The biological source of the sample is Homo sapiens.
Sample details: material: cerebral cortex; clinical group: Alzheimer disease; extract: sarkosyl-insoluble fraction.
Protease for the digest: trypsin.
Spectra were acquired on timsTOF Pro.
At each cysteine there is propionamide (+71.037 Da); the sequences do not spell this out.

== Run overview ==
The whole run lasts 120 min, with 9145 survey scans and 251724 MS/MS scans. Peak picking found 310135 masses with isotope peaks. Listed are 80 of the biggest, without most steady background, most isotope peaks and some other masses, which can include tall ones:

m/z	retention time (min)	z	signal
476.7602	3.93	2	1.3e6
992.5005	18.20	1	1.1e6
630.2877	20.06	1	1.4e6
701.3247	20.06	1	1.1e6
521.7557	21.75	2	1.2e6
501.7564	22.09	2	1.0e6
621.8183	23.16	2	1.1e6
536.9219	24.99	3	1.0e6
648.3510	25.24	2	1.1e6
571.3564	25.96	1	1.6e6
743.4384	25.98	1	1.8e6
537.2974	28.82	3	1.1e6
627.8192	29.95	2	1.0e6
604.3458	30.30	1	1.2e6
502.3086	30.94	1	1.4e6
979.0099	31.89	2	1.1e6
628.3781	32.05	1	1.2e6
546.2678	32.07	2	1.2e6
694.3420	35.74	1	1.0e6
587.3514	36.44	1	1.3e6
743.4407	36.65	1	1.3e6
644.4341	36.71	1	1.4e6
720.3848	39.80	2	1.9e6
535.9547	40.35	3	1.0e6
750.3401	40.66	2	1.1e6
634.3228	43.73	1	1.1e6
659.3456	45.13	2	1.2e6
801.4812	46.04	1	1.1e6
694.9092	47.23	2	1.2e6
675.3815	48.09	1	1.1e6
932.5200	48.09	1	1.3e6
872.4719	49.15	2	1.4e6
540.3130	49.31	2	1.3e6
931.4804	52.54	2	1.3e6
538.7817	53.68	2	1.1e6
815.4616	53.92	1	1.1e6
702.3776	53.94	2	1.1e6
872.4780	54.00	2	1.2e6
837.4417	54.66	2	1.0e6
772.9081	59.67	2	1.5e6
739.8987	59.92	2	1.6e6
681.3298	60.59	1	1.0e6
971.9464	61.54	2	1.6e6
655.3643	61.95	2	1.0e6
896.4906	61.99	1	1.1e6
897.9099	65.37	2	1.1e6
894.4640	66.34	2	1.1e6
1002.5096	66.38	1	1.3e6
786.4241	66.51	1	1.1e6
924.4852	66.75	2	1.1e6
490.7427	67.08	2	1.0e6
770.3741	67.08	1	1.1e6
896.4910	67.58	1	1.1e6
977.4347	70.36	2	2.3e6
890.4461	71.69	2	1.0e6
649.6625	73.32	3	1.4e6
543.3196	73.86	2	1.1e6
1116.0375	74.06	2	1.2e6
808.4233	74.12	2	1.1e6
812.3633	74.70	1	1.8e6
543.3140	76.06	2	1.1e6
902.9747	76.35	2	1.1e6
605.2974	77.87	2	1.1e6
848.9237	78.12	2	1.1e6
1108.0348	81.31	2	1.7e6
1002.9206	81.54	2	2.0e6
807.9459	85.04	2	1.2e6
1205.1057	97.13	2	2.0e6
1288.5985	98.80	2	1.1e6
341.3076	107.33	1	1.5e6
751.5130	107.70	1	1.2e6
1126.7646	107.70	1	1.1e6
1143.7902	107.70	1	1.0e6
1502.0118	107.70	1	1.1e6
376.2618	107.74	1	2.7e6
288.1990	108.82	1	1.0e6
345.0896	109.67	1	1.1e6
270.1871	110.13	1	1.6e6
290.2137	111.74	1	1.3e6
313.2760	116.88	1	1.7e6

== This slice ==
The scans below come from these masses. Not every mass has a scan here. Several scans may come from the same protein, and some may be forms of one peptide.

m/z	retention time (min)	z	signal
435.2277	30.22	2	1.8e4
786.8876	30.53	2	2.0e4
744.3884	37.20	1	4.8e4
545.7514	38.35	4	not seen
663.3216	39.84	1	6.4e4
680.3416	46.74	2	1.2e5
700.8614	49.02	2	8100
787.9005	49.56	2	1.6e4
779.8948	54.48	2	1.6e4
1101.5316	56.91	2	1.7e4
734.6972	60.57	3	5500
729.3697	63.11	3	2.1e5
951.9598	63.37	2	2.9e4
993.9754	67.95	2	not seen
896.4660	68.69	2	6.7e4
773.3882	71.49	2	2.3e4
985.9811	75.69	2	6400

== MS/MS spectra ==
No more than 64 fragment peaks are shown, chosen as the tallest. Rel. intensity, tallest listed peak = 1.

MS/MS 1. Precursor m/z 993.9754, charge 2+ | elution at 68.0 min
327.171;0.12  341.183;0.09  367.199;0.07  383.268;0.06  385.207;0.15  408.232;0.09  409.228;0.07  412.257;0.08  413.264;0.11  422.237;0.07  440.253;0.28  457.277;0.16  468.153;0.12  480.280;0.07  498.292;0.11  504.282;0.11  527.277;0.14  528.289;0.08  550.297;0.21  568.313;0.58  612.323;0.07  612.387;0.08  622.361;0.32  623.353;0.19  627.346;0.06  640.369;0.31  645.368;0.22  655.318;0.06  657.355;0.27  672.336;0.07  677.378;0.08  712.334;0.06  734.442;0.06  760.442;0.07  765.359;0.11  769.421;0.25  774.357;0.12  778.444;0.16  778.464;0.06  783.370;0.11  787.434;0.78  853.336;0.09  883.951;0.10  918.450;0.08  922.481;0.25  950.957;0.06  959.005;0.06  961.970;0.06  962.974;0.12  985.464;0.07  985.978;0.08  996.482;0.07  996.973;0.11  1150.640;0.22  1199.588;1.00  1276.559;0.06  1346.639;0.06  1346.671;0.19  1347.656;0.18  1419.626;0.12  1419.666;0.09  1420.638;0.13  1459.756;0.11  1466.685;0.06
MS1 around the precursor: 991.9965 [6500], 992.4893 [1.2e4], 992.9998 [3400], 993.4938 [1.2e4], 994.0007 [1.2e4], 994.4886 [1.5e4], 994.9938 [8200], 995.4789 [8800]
Assigned peaks:
341.18  b4
412.26  a5
422.24  b5-H2O
440.25  b5
468.15  y4
550.30  b6-H2O
568.31  b6
627.35  b12-H2O^2
760.44  b8-H2O
765.36  y13-H2O^2
774.36  y13^2
778.44  b8
853.34  y7
985.46  precursor-NH3^2
1419.63  y12
1420.64  y12+i
Assignment: SPVGVQPILNEHTFCAGM[+15.9949]
Estimated probability: 60%
Could also be: SPVGVQPILNEH[+15.9949]TFCAGM, probability 15%
Too few site-determining ions to place the modification firmly.

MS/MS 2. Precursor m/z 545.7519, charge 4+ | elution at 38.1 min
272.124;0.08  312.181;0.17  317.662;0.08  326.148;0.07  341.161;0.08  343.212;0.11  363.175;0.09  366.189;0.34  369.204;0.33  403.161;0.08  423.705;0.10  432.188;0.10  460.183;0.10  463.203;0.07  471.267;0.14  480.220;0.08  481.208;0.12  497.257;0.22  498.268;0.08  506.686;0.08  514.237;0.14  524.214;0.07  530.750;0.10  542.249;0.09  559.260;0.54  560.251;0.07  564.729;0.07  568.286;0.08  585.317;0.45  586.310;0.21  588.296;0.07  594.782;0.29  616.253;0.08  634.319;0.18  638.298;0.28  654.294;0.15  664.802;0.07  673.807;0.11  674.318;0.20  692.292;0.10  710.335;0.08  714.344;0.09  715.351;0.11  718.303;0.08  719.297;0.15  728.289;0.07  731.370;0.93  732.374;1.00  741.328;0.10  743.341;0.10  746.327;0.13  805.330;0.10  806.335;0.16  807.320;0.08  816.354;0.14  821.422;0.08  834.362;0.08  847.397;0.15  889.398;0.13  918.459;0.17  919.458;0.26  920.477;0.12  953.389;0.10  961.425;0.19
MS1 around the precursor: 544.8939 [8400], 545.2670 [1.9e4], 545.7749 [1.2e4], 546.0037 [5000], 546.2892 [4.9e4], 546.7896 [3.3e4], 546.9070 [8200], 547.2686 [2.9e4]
Assigned peaks:
272.12  internal GVD
317.66  y5^2
363.18  internal PHQ
366.19  y6^2
369.20  y3
423.71  y7^2
460.18  b5-H2O
481.21  y8^2
497.26  y4
530.75  y9^2
559.26  y10^2
594.78  y11^2
634.32  y5
638.30  y12^2
664.80  y13-H2O^2
673.81  y13^2
692.29  b7
714.34  y6-NH3
731.37  y6
816.35  b9-H2O
834.36  b9
961.43  y8
Assignment: GDGTFVDAAASAGVDDPHQHGR
Estimated probability: 99%

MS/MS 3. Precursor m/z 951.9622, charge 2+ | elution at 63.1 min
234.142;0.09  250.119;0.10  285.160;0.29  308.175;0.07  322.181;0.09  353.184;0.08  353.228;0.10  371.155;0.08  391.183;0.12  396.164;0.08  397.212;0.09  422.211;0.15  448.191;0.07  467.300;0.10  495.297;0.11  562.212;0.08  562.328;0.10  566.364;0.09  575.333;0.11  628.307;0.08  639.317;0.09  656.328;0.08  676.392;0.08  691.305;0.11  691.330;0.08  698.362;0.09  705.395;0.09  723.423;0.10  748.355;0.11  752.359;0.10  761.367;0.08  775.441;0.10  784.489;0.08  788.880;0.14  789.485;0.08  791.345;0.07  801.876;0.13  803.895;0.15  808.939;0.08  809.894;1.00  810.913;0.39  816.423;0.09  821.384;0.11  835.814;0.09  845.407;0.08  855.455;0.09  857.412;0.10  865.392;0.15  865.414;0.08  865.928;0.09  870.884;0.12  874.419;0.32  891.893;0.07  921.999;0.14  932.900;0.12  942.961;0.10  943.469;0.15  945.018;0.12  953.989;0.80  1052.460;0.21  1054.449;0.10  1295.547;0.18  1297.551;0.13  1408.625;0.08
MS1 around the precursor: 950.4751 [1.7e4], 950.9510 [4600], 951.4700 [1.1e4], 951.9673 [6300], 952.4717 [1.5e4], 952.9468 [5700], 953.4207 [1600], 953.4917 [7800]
Assigned peaks:
234.14  y2
285.16  b3
422.21  y4
467.30  a5
495.30  b5
705.40  b7-NH3
752.36  y13-H2O^2
761.37  y13^2
809.89  y14^2
865.41  y15-NH3^2
942.96  precursor-H2O^2
943.47  precursor-NH3^2
1052.46  y9
1295.55  y11
1408.63  y12
Assignment: GVQPILNEHTFCAGMSK
Estimated probability: 85%

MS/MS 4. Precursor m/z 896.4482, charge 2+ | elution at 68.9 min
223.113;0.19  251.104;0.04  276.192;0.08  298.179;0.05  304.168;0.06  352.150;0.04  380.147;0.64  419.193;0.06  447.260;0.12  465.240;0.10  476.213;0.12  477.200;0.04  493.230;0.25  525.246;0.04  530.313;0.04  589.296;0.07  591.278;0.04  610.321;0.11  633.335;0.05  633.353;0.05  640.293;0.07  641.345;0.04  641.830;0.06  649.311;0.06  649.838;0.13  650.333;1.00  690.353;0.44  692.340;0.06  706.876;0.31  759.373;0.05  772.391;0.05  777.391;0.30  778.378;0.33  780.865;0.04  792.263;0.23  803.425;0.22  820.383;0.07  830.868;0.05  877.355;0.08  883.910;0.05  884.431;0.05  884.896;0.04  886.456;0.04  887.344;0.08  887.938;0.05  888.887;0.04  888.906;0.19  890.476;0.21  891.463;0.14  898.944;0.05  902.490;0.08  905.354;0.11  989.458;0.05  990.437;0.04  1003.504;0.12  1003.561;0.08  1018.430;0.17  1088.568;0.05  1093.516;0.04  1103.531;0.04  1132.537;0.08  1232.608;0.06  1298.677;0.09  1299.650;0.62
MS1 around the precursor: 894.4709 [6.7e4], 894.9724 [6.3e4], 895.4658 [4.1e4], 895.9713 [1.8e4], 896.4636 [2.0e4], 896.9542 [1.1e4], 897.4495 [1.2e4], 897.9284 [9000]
Assigned peaks: nothing assigned
Assignment: unidentified

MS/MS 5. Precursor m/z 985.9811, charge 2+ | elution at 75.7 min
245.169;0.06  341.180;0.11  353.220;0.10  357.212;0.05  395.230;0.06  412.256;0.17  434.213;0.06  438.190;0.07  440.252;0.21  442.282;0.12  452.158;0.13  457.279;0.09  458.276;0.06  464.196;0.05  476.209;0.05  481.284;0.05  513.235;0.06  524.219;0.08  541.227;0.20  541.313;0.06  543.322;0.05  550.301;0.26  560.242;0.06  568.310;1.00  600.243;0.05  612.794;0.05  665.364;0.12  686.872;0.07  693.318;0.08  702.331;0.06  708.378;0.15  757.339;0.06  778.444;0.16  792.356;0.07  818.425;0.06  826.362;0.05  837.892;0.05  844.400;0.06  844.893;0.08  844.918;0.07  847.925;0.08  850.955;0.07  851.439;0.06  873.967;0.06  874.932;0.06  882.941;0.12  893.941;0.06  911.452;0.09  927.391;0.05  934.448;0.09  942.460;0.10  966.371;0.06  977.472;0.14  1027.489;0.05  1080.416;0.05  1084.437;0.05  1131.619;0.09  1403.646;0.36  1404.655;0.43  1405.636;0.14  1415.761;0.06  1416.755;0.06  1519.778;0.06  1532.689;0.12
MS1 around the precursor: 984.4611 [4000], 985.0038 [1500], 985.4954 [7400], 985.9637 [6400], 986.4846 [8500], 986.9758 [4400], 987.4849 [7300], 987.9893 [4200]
Assigned peaks:
341.18  b4
353.22  internal PVGV
412.26  a5
440.25  b5
452.16  y4
550.30  b6-H2O
568.31  b6
665.36  b7
686.87  b13^2
693.32  y12-H2O^2
702.33  y12^2
757.34  y13-H2O^2
778.44  b8
844.40  y15^2
882.94  b16^2
893.94  y16^2
911.45  b17^2
942.46  y17^2
966.37  y8
977.47  precursor-NH3^2
1080.42  y9
1403.65  y12
1404.66  y12+i
1519.78  b14
Assignment: SPVGVQPILNEHTFCAGM
Estimated probability: 99%

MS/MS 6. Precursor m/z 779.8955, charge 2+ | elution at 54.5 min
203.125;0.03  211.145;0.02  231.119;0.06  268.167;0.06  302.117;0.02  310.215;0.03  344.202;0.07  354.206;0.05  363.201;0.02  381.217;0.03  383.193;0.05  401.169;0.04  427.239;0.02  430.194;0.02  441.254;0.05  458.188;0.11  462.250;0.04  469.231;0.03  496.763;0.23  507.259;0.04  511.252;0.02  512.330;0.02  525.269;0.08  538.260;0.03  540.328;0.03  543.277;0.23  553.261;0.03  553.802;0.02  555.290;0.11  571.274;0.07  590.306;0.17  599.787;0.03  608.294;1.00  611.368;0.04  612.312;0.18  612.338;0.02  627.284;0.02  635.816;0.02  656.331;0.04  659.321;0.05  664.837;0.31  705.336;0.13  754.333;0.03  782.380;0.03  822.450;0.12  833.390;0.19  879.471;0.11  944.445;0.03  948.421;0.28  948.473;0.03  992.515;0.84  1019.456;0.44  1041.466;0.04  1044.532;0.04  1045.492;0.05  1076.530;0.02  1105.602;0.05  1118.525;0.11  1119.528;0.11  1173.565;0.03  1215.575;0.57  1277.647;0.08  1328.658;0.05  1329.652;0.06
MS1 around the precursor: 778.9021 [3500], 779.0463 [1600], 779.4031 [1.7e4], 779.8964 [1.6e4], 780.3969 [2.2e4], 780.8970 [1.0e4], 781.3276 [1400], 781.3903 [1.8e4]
Assigned peaks:
203.13  a2
211.15  internal LP
231.12  b2
268.17  internal PVA
310.22  internal LPV
344.20  b3
383.19  internal PVAD
441.25  b4
462.25  y3
511.25  internal PVADQ
512.33  a5
540.33  b5
590.31  y4
599.79  y10-NH3^2
608.29  y10^2
611.37  b6
656.33  y11-NH3^2
664.84  y11^2
705.34  y5
833.39  y6
948.42  y7
1019.46  y8
1118.53  y9
1119.53  y9+i
1215.58  y10
1328.66  y11
1329.65  y11+i
Assignment: VMLPVADQDQCIR
Estimated probability: 99%

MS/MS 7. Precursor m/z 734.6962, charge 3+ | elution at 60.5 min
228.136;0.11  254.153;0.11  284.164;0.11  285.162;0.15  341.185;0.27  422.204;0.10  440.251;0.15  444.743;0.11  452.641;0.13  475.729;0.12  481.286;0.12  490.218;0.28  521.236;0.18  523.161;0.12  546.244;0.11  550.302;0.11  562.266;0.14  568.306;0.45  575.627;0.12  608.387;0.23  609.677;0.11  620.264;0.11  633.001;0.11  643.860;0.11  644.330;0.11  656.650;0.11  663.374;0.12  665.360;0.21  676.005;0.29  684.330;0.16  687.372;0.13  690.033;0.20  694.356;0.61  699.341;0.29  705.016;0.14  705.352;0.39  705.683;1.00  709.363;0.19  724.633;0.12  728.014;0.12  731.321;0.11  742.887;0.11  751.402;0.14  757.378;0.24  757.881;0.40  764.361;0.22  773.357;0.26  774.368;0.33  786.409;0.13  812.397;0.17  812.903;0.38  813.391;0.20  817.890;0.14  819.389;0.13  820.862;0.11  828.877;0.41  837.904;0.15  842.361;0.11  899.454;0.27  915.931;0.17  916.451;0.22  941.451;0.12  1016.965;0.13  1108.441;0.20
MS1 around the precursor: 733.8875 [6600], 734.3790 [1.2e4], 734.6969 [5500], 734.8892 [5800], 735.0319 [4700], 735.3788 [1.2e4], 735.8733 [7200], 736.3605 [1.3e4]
Assigned peaks: nothing assigned
Assignment: no reliable match

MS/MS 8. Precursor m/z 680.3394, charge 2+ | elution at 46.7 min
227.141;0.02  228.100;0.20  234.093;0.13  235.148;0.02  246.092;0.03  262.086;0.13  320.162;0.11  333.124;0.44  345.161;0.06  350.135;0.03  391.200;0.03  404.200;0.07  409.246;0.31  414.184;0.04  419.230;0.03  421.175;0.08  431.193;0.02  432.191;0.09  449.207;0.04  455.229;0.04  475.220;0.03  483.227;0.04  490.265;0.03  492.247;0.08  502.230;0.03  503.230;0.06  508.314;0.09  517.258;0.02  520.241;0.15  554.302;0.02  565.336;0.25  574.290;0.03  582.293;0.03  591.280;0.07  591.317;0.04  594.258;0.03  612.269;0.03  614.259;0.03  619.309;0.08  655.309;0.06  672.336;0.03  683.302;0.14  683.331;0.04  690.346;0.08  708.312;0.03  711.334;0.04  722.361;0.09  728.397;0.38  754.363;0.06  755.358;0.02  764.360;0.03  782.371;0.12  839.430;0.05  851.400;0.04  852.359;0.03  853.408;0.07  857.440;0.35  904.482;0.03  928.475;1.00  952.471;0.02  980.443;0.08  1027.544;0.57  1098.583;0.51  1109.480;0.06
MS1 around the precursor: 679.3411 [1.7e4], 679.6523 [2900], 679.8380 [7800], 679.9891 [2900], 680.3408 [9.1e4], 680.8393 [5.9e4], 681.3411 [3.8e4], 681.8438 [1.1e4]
Assigned peaks:
234.09  a2
246.09  internal CA
262.09  b2
320.16  internal YGV
333.12  b3
345.16  internal CAV
350.14  internal EYG
404.20  a4
409.25  y3
414.18  b4-H2O
419.23  internal GVYV
421.18  internal AEYG
432.19  b4
449.21  internal EYGV
483.23  internal YGVY
503.23  b5
508.31  y4
565.34  y5
614.26  b6-H2O
728.40  y6
839.43  y7-H2O
852.36  b8
857.44  y7
928.48  y8
1027.54  y9
1098.58  y10
Assignment: SCAVAEYGVYVK
Estimated probability: 99%

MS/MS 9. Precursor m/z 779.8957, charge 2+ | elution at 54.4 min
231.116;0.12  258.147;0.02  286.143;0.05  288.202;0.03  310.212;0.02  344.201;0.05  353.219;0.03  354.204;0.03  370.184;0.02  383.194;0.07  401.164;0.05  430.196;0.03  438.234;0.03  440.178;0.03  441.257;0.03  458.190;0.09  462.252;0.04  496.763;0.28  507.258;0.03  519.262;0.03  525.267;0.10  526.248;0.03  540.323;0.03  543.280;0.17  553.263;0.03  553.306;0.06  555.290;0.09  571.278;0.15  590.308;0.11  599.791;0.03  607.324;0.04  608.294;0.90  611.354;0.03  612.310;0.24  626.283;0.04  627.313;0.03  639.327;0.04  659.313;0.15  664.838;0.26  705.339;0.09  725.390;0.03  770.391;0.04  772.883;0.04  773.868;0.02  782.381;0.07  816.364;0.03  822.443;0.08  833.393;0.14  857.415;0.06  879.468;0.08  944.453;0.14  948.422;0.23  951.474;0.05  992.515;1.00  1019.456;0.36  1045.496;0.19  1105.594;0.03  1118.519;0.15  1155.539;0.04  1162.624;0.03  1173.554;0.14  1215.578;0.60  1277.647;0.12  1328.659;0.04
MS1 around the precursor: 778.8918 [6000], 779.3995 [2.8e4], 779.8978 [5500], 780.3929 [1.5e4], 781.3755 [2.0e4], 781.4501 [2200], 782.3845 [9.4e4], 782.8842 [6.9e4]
The same precursor as scan 6 and at about the same time. Recurring here: that scan's y6, y7, y8, y9, y10, y10^2, y11 and y11^2.
Assigned peaks:
231.12  b2
288.20  y2
310.21  internal LPV
344.20  b3
383.19  internal PVAD
441.26  b4
462.25  y3
540.32  b5
590.31  y4
608.29  y10^2
611.35  b6
626.28  internal PVADQD
664.84  y11^2
705.34  y5
816.36  y6-NH3
833.39  y6
948.42  y7
951.47  b9-H2O
1019.46  y8
1118.52  y9
1215.58  y10
1328.66  y11
Assignment: VMLPVADQDQCIR
Estimated probability: 99%

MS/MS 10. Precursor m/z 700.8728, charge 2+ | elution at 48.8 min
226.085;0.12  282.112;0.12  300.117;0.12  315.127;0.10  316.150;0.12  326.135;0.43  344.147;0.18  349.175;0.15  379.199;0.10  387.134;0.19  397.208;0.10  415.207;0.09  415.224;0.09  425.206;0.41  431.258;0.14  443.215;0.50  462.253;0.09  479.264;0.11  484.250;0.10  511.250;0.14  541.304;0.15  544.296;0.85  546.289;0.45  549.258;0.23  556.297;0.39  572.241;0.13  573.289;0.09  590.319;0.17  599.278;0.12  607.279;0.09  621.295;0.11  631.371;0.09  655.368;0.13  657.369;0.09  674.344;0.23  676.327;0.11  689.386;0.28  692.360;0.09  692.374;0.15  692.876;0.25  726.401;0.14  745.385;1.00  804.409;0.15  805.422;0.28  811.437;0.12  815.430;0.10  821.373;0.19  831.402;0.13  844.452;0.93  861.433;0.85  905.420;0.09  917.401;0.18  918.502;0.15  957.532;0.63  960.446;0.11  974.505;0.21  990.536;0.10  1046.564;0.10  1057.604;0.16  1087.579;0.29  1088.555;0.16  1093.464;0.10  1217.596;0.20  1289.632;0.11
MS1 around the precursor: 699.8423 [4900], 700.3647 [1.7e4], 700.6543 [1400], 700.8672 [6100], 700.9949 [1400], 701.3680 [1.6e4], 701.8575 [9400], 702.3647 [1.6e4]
Assigned peaks:
443.22  y3
479.26  b8^2
556.30  y4
655.37  y5
674.34  b5
726.40  y6
745.39  b6
844.45  b7
957.53  b8
Assignment: CMRLVAVICHL picked at isotope +1
Estimated probability: 30%

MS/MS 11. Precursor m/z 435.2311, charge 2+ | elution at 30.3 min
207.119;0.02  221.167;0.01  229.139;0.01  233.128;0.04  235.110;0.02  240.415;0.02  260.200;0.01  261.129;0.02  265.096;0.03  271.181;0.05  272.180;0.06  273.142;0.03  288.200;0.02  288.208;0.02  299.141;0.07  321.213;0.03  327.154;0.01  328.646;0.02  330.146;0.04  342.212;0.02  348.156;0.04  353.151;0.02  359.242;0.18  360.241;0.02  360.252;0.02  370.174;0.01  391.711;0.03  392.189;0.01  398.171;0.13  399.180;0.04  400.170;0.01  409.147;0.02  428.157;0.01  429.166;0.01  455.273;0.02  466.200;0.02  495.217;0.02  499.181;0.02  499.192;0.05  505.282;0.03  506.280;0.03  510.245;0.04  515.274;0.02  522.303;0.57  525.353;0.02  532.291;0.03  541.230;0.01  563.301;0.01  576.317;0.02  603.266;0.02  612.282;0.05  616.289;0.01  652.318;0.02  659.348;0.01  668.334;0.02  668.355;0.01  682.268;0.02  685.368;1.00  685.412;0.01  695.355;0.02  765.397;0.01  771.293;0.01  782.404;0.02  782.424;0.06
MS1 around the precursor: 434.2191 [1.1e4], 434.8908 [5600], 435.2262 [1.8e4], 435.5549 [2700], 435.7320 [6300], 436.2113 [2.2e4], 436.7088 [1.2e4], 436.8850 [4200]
Assigned peaks:
235.11  internal YA
271.18  y2-NH3
288.20  y2
330.15  b3-H2O
342.21  y3-NH3
348.16  b3
359.24  y3
391.71  y6^2
398.17  internal YYA
505.28  y4-NH3
522.30  y4
668.33  y5-NH3
685.37  y5
765.40  y6-NH3
782.42  y6
Assignment: SPYYALR
Estimated probability: 99%

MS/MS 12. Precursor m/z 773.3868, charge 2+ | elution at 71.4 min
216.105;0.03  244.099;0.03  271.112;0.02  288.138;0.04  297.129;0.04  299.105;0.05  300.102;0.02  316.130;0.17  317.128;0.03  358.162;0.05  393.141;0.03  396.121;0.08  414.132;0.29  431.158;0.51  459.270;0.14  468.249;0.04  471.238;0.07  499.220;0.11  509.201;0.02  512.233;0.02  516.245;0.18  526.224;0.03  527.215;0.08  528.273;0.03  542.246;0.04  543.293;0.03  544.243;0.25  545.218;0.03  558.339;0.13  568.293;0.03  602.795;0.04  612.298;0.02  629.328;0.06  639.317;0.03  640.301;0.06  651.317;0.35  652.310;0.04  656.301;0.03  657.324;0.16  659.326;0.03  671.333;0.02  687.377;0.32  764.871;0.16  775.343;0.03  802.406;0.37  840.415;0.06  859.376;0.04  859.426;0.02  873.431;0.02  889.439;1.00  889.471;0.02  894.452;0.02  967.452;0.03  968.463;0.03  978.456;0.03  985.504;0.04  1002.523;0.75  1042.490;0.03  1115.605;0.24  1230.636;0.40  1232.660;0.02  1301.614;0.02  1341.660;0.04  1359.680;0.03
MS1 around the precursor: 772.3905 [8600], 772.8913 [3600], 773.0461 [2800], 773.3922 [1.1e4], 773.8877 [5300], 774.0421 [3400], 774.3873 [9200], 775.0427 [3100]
Assigned peaks:
288.14  a2
316.13  b2
358.16  internal EDI
431.16  b3
459.27  y4
516.25  a4
526.22  b4-H2O
544.24  b4
558.34  y5
629.33  a5
639.32  b5-H2O
657.32  b5
671.33  y12-H2O^2
687.38  y6
764.87  precursor-NH3^2
802.41  y7
859.38  b7
889.44  y8
985.50  y9-NH3
1002.52  y9
1115.61  y10
1230.64  y11
1341.66  y12-H2O
1359.68  y12
Assignment: WEDILSDEVNVAR
Estimated probability: 99%

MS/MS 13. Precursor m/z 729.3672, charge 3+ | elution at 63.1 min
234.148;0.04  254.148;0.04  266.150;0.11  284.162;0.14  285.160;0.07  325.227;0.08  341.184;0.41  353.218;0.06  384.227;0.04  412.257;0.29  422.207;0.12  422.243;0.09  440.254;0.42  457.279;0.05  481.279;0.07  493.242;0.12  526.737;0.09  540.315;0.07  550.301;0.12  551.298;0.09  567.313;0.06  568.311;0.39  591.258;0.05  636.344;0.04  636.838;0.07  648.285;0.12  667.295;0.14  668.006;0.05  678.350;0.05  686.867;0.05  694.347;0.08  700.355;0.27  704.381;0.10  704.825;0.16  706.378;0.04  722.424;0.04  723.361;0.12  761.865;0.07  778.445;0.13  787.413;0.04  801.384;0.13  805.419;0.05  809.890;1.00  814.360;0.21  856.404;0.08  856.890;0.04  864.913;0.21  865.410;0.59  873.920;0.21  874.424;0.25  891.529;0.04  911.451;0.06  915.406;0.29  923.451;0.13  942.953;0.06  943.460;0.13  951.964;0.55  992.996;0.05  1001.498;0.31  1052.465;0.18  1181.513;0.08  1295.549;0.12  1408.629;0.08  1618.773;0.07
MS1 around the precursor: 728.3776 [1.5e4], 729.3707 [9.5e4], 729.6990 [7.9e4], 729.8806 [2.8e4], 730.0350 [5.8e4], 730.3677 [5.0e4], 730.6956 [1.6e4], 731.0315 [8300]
Relative to scan 5, this peptide measures about 215.13 Da heavier. Recurring here: scan 5's b4, b5, b6, b8, b13^2 and b17^2. Moved by the same mass, divided by the ion's charge: that scan's y4 to 667.30 (y6 here), y8 to 1181.51 (y10 here), y9 to 1295.55 (y11 here), y12 to 1618.77 (y14 here), y12^2 to 809.89 (y14^2 here).
Assigned peaks:
234.15  y2
254.15  internal PVG
266.15  b3-H2O
284.16  b3
341.18  b4
353.22  internal PVGV
384.23  internal VGVQ
412.26  a5
422.21  y4
422.24  b5-H2O
440.25  b5
481.28  internal PVGVQ
493.24  y5
526.74  y9^2
540.32  a6
550.30  b6-H2O
567.31  internal PILNE
568.31  b6
591.26  y10^2
636.34  b12^2
648.29  y11^2
667.30  y6
668.01  y18^3
678.35  b13-NH3^2
686.87  b13^2
700.36  y19^3
704.83  y12^2
723.36  precursor-H2O^3
778.45  b8
801.38  y14-NH3^2
809.89  y14^2
814.36  y7
864.91  y15-H2O^2
865.41  y15-NH3^2
873.92  y15^2
874.42  b16-NH3^2
891.53  b9
911.45  b17^2
915.41  y8
923.45  y16^2
942.95  y17-H2O^2
943.46  y17-NH3^2
951.96  y17^2
993.00  y18-NH3^2
1001.50  y18^2
1052.47  y9
1181.51  y10
1295.55  y11
1408.63  y12
1618.77  y14
Assignment: SPVGVQPILNEHTFCAGMSK
Estimated probability: 98%

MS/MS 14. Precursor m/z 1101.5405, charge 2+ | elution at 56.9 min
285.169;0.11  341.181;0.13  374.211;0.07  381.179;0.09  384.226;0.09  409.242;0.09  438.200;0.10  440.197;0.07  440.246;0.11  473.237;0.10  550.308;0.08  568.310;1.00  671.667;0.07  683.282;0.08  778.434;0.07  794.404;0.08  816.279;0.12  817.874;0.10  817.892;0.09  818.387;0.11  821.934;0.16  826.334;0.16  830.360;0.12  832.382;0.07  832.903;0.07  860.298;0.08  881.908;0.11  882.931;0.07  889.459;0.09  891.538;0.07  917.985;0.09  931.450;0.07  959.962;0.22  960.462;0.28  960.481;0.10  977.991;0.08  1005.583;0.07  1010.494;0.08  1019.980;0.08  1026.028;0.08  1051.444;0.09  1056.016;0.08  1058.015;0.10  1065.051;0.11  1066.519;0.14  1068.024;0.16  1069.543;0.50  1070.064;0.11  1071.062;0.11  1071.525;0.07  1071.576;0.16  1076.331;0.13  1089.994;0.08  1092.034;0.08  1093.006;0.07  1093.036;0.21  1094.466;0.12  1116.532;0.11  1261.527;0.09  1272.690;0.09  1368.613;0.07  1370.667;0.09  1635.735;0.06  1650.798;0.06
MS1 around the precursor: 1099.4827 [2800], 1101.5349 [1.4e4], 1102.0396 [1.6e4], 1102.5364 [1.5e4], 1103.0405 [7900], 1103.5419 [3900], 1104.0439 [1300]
Relative to scan 13, the neutral mass is about 15.99 Da heavier. Shared peaks include scan 13's b4, b5, b6, b8 and b9. Moved by the same mass, divided by the ion's charge: scan 13's y4 to 438.20, y6 to 683.28, y7 to 830.36, y14^2 to 817.89, y15^2 to 881.91.
Assigned peaks:
341.18  b4
381.18  y3
384.23  internal VGVQ
438.20  y4
440.25  b5
550.31  b6-H2O
568.31  b6
683.28  y6
778.43  b8
817.89  y14^2
818.39  y14^2+i
830.36  y7
881.91  y15^2
882.93  b16^2
891.54  b9
931.45  y16^2
959.96  y17^2
960.46  y17^2+i
1005.58  b10
1019.98  b19-NH3^2
1051.44  y9-NH3
1058.02  y19^2
1069.54  precursor-CH4SO^2
1093.04  precursor-NH3^2
Assignment: SPVGVQPILNEHTFCAGM[+15.9949]SK
Estimated probability: 99%

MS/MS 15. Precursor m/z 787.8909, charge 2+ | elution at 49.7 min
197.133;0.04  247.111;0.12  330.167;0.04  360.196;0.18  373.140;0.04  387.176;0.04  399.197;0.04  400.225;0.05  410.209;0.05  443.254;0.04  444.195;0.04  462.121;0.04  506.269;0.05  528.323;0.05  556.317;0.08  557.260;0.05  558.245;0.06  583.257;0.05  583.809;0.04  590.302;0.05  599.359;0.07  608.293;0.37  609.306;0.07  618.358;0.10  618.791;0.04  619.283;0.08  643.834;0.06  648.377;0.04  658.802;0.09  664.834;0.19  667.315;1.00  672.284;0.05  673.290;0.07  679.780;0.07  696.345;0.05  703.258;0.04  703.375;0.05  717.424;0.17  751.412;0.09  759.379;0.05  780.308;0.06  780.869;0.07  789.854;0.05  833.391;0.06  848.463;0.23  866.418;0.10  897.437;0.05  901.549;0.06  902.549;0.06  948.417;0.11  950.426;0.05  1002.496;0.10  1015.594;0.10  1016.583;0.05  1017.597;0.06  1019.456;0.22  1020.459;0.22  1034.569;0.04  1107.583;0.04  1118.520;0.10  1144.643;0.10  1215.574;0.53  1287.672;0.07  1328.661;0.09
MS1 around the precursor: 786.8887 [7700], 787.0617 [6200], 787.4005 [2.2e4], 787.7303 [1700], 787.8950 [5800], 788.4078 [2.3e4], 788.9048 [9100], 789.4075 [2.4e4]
Compared with scan 9, the neutral mass is about 15.99 Da heavier. The peaks in common include that scan's y6, y7, y8, y9, y10, y10^2, y11 and y11^2. Shifted by that mass: scan 9's b2 to 247.11, b3 to 360.20, b5 to 556.32.
Assigned peaks:
247.11  b2
360.20  b3
528.32  a5
556.32  b5
590.30  y4
608.29  y10^2
664.83  y11^2
833.39  y6
948.42  y7
1019.46  y8
1020.46  y8+i
1118.52  y9
1215.57  y10
1328.66  y11
Assignment: VM[+15.9949]LPVADQDQCIR
Estimated probability: 99%

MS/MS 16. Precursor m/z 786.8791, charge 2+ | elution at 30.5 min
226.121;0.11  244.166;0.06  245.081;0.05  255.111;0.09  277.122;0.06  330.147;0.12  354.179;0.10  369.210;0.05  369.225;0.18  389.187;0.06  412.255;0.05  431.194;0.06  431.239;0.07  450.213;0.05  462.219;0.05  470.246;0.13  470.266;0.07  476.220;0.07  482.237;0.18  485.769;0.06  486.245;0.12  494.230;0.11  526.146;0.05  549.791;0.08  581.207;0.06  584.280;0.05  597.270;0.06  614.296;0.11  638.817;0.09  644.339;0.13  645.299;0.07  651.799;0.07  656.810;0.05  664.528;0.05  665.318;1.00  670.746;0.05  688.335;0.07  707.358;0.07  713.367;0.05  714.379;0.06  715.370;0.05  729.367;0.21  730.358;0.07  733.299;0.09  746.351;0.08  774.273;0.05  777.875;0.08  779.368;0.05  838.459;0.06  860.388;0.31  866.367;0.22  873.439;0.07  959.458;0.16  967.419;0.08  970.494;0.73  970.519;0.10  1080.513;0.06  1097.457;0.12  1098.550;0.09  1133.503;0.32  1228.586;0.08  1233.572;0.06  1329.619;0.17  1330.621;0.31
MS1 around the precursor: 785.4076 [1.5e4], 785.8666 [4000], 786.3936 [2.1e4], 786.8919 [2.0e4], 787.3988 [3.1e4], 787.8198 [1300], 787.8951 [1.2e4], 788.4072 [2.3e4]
Assigned peaks:
226.12  b2-H2O
470.25  internal PVCV
482.24  y4
597.27  b5-NH3
614.30  b5
645.30  y5
656.81  y11-NH3^2
665.32  y11^2
713.37  b6
729.37  y12^2
746.35  y6
777.88  precursor-H2O^2
860.39  y7
959.46  y8
1133.50  y9
1329.62  y11
Assignment: DKPVCVNTYGSYR
Estimated probability: 99%
Likely also present: EAFEQPQTSSTPPR, 2+, precursor 787.88. Ions: y3 369.23, y6 644.34, y8 873.44, y9 970.49, y10 1098.55

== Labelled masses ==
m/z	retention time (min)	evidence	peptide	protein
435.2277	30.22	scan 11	SPYYALR	CRTAC1
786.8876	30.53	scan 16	DKPVCVNTYGSYR	CRTAC1
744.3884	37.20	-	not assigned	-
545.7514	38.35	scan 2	GDGTFVDAAASAGVDDPHQHGR	CRTAC1
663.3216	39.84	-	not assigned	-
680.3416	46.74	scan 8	SCAVAEYGVYVK	HP (or a close relative)
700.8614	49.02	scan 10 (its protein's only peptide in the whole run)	CMRLVAVICHL picked at isotope +1 (only a guess)	PCNX1, if the peptide is right (rests on one peptide)
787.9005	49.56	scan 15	VM[+15.9949]LPVADQDQCIR	HP
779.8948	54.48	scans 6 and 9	VMLPVADQDQCIR	HP
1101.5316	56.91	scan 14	SPVGVQPILNEHTFCAGM[+15.9949]SK	HP
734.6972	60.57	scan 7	not assigned	-
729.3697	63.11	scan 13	SPVGVQPILNEHTFCAGMSK	HP
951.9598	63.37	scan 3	GVQPILNEHTFCAGMSK	HP
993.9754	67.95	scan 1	SPVGVQPILNEHTFCAGM[+15.9949] (uncertain)	HP, if the peptide is right
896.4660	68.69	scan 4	not assigned	-
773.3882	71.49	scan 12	WEDILSDEVNVAR	CRTAC1
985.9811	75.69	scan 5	SPVGVQPILNEHTFCAGM	HP

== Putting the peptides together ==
- Scans 2, 11, 12 and 16: 4 peptides of Cartilage acidic protein 1 (CRTAC1, Q9NQ79). These scans cover residues 102-108, 157-169, 272-293 and 573-585 of its 661 residues.
- Scans 3, 5, 6, 8, 9, 13, 14 and 15: 5 peptides of Haptoglobin (HP, P00738). These scans cover residues 299-311, 326-345 and 380-391 of its 406 residues. 1 of the peptides could also come from a close relative. Scan 1 may belong here too.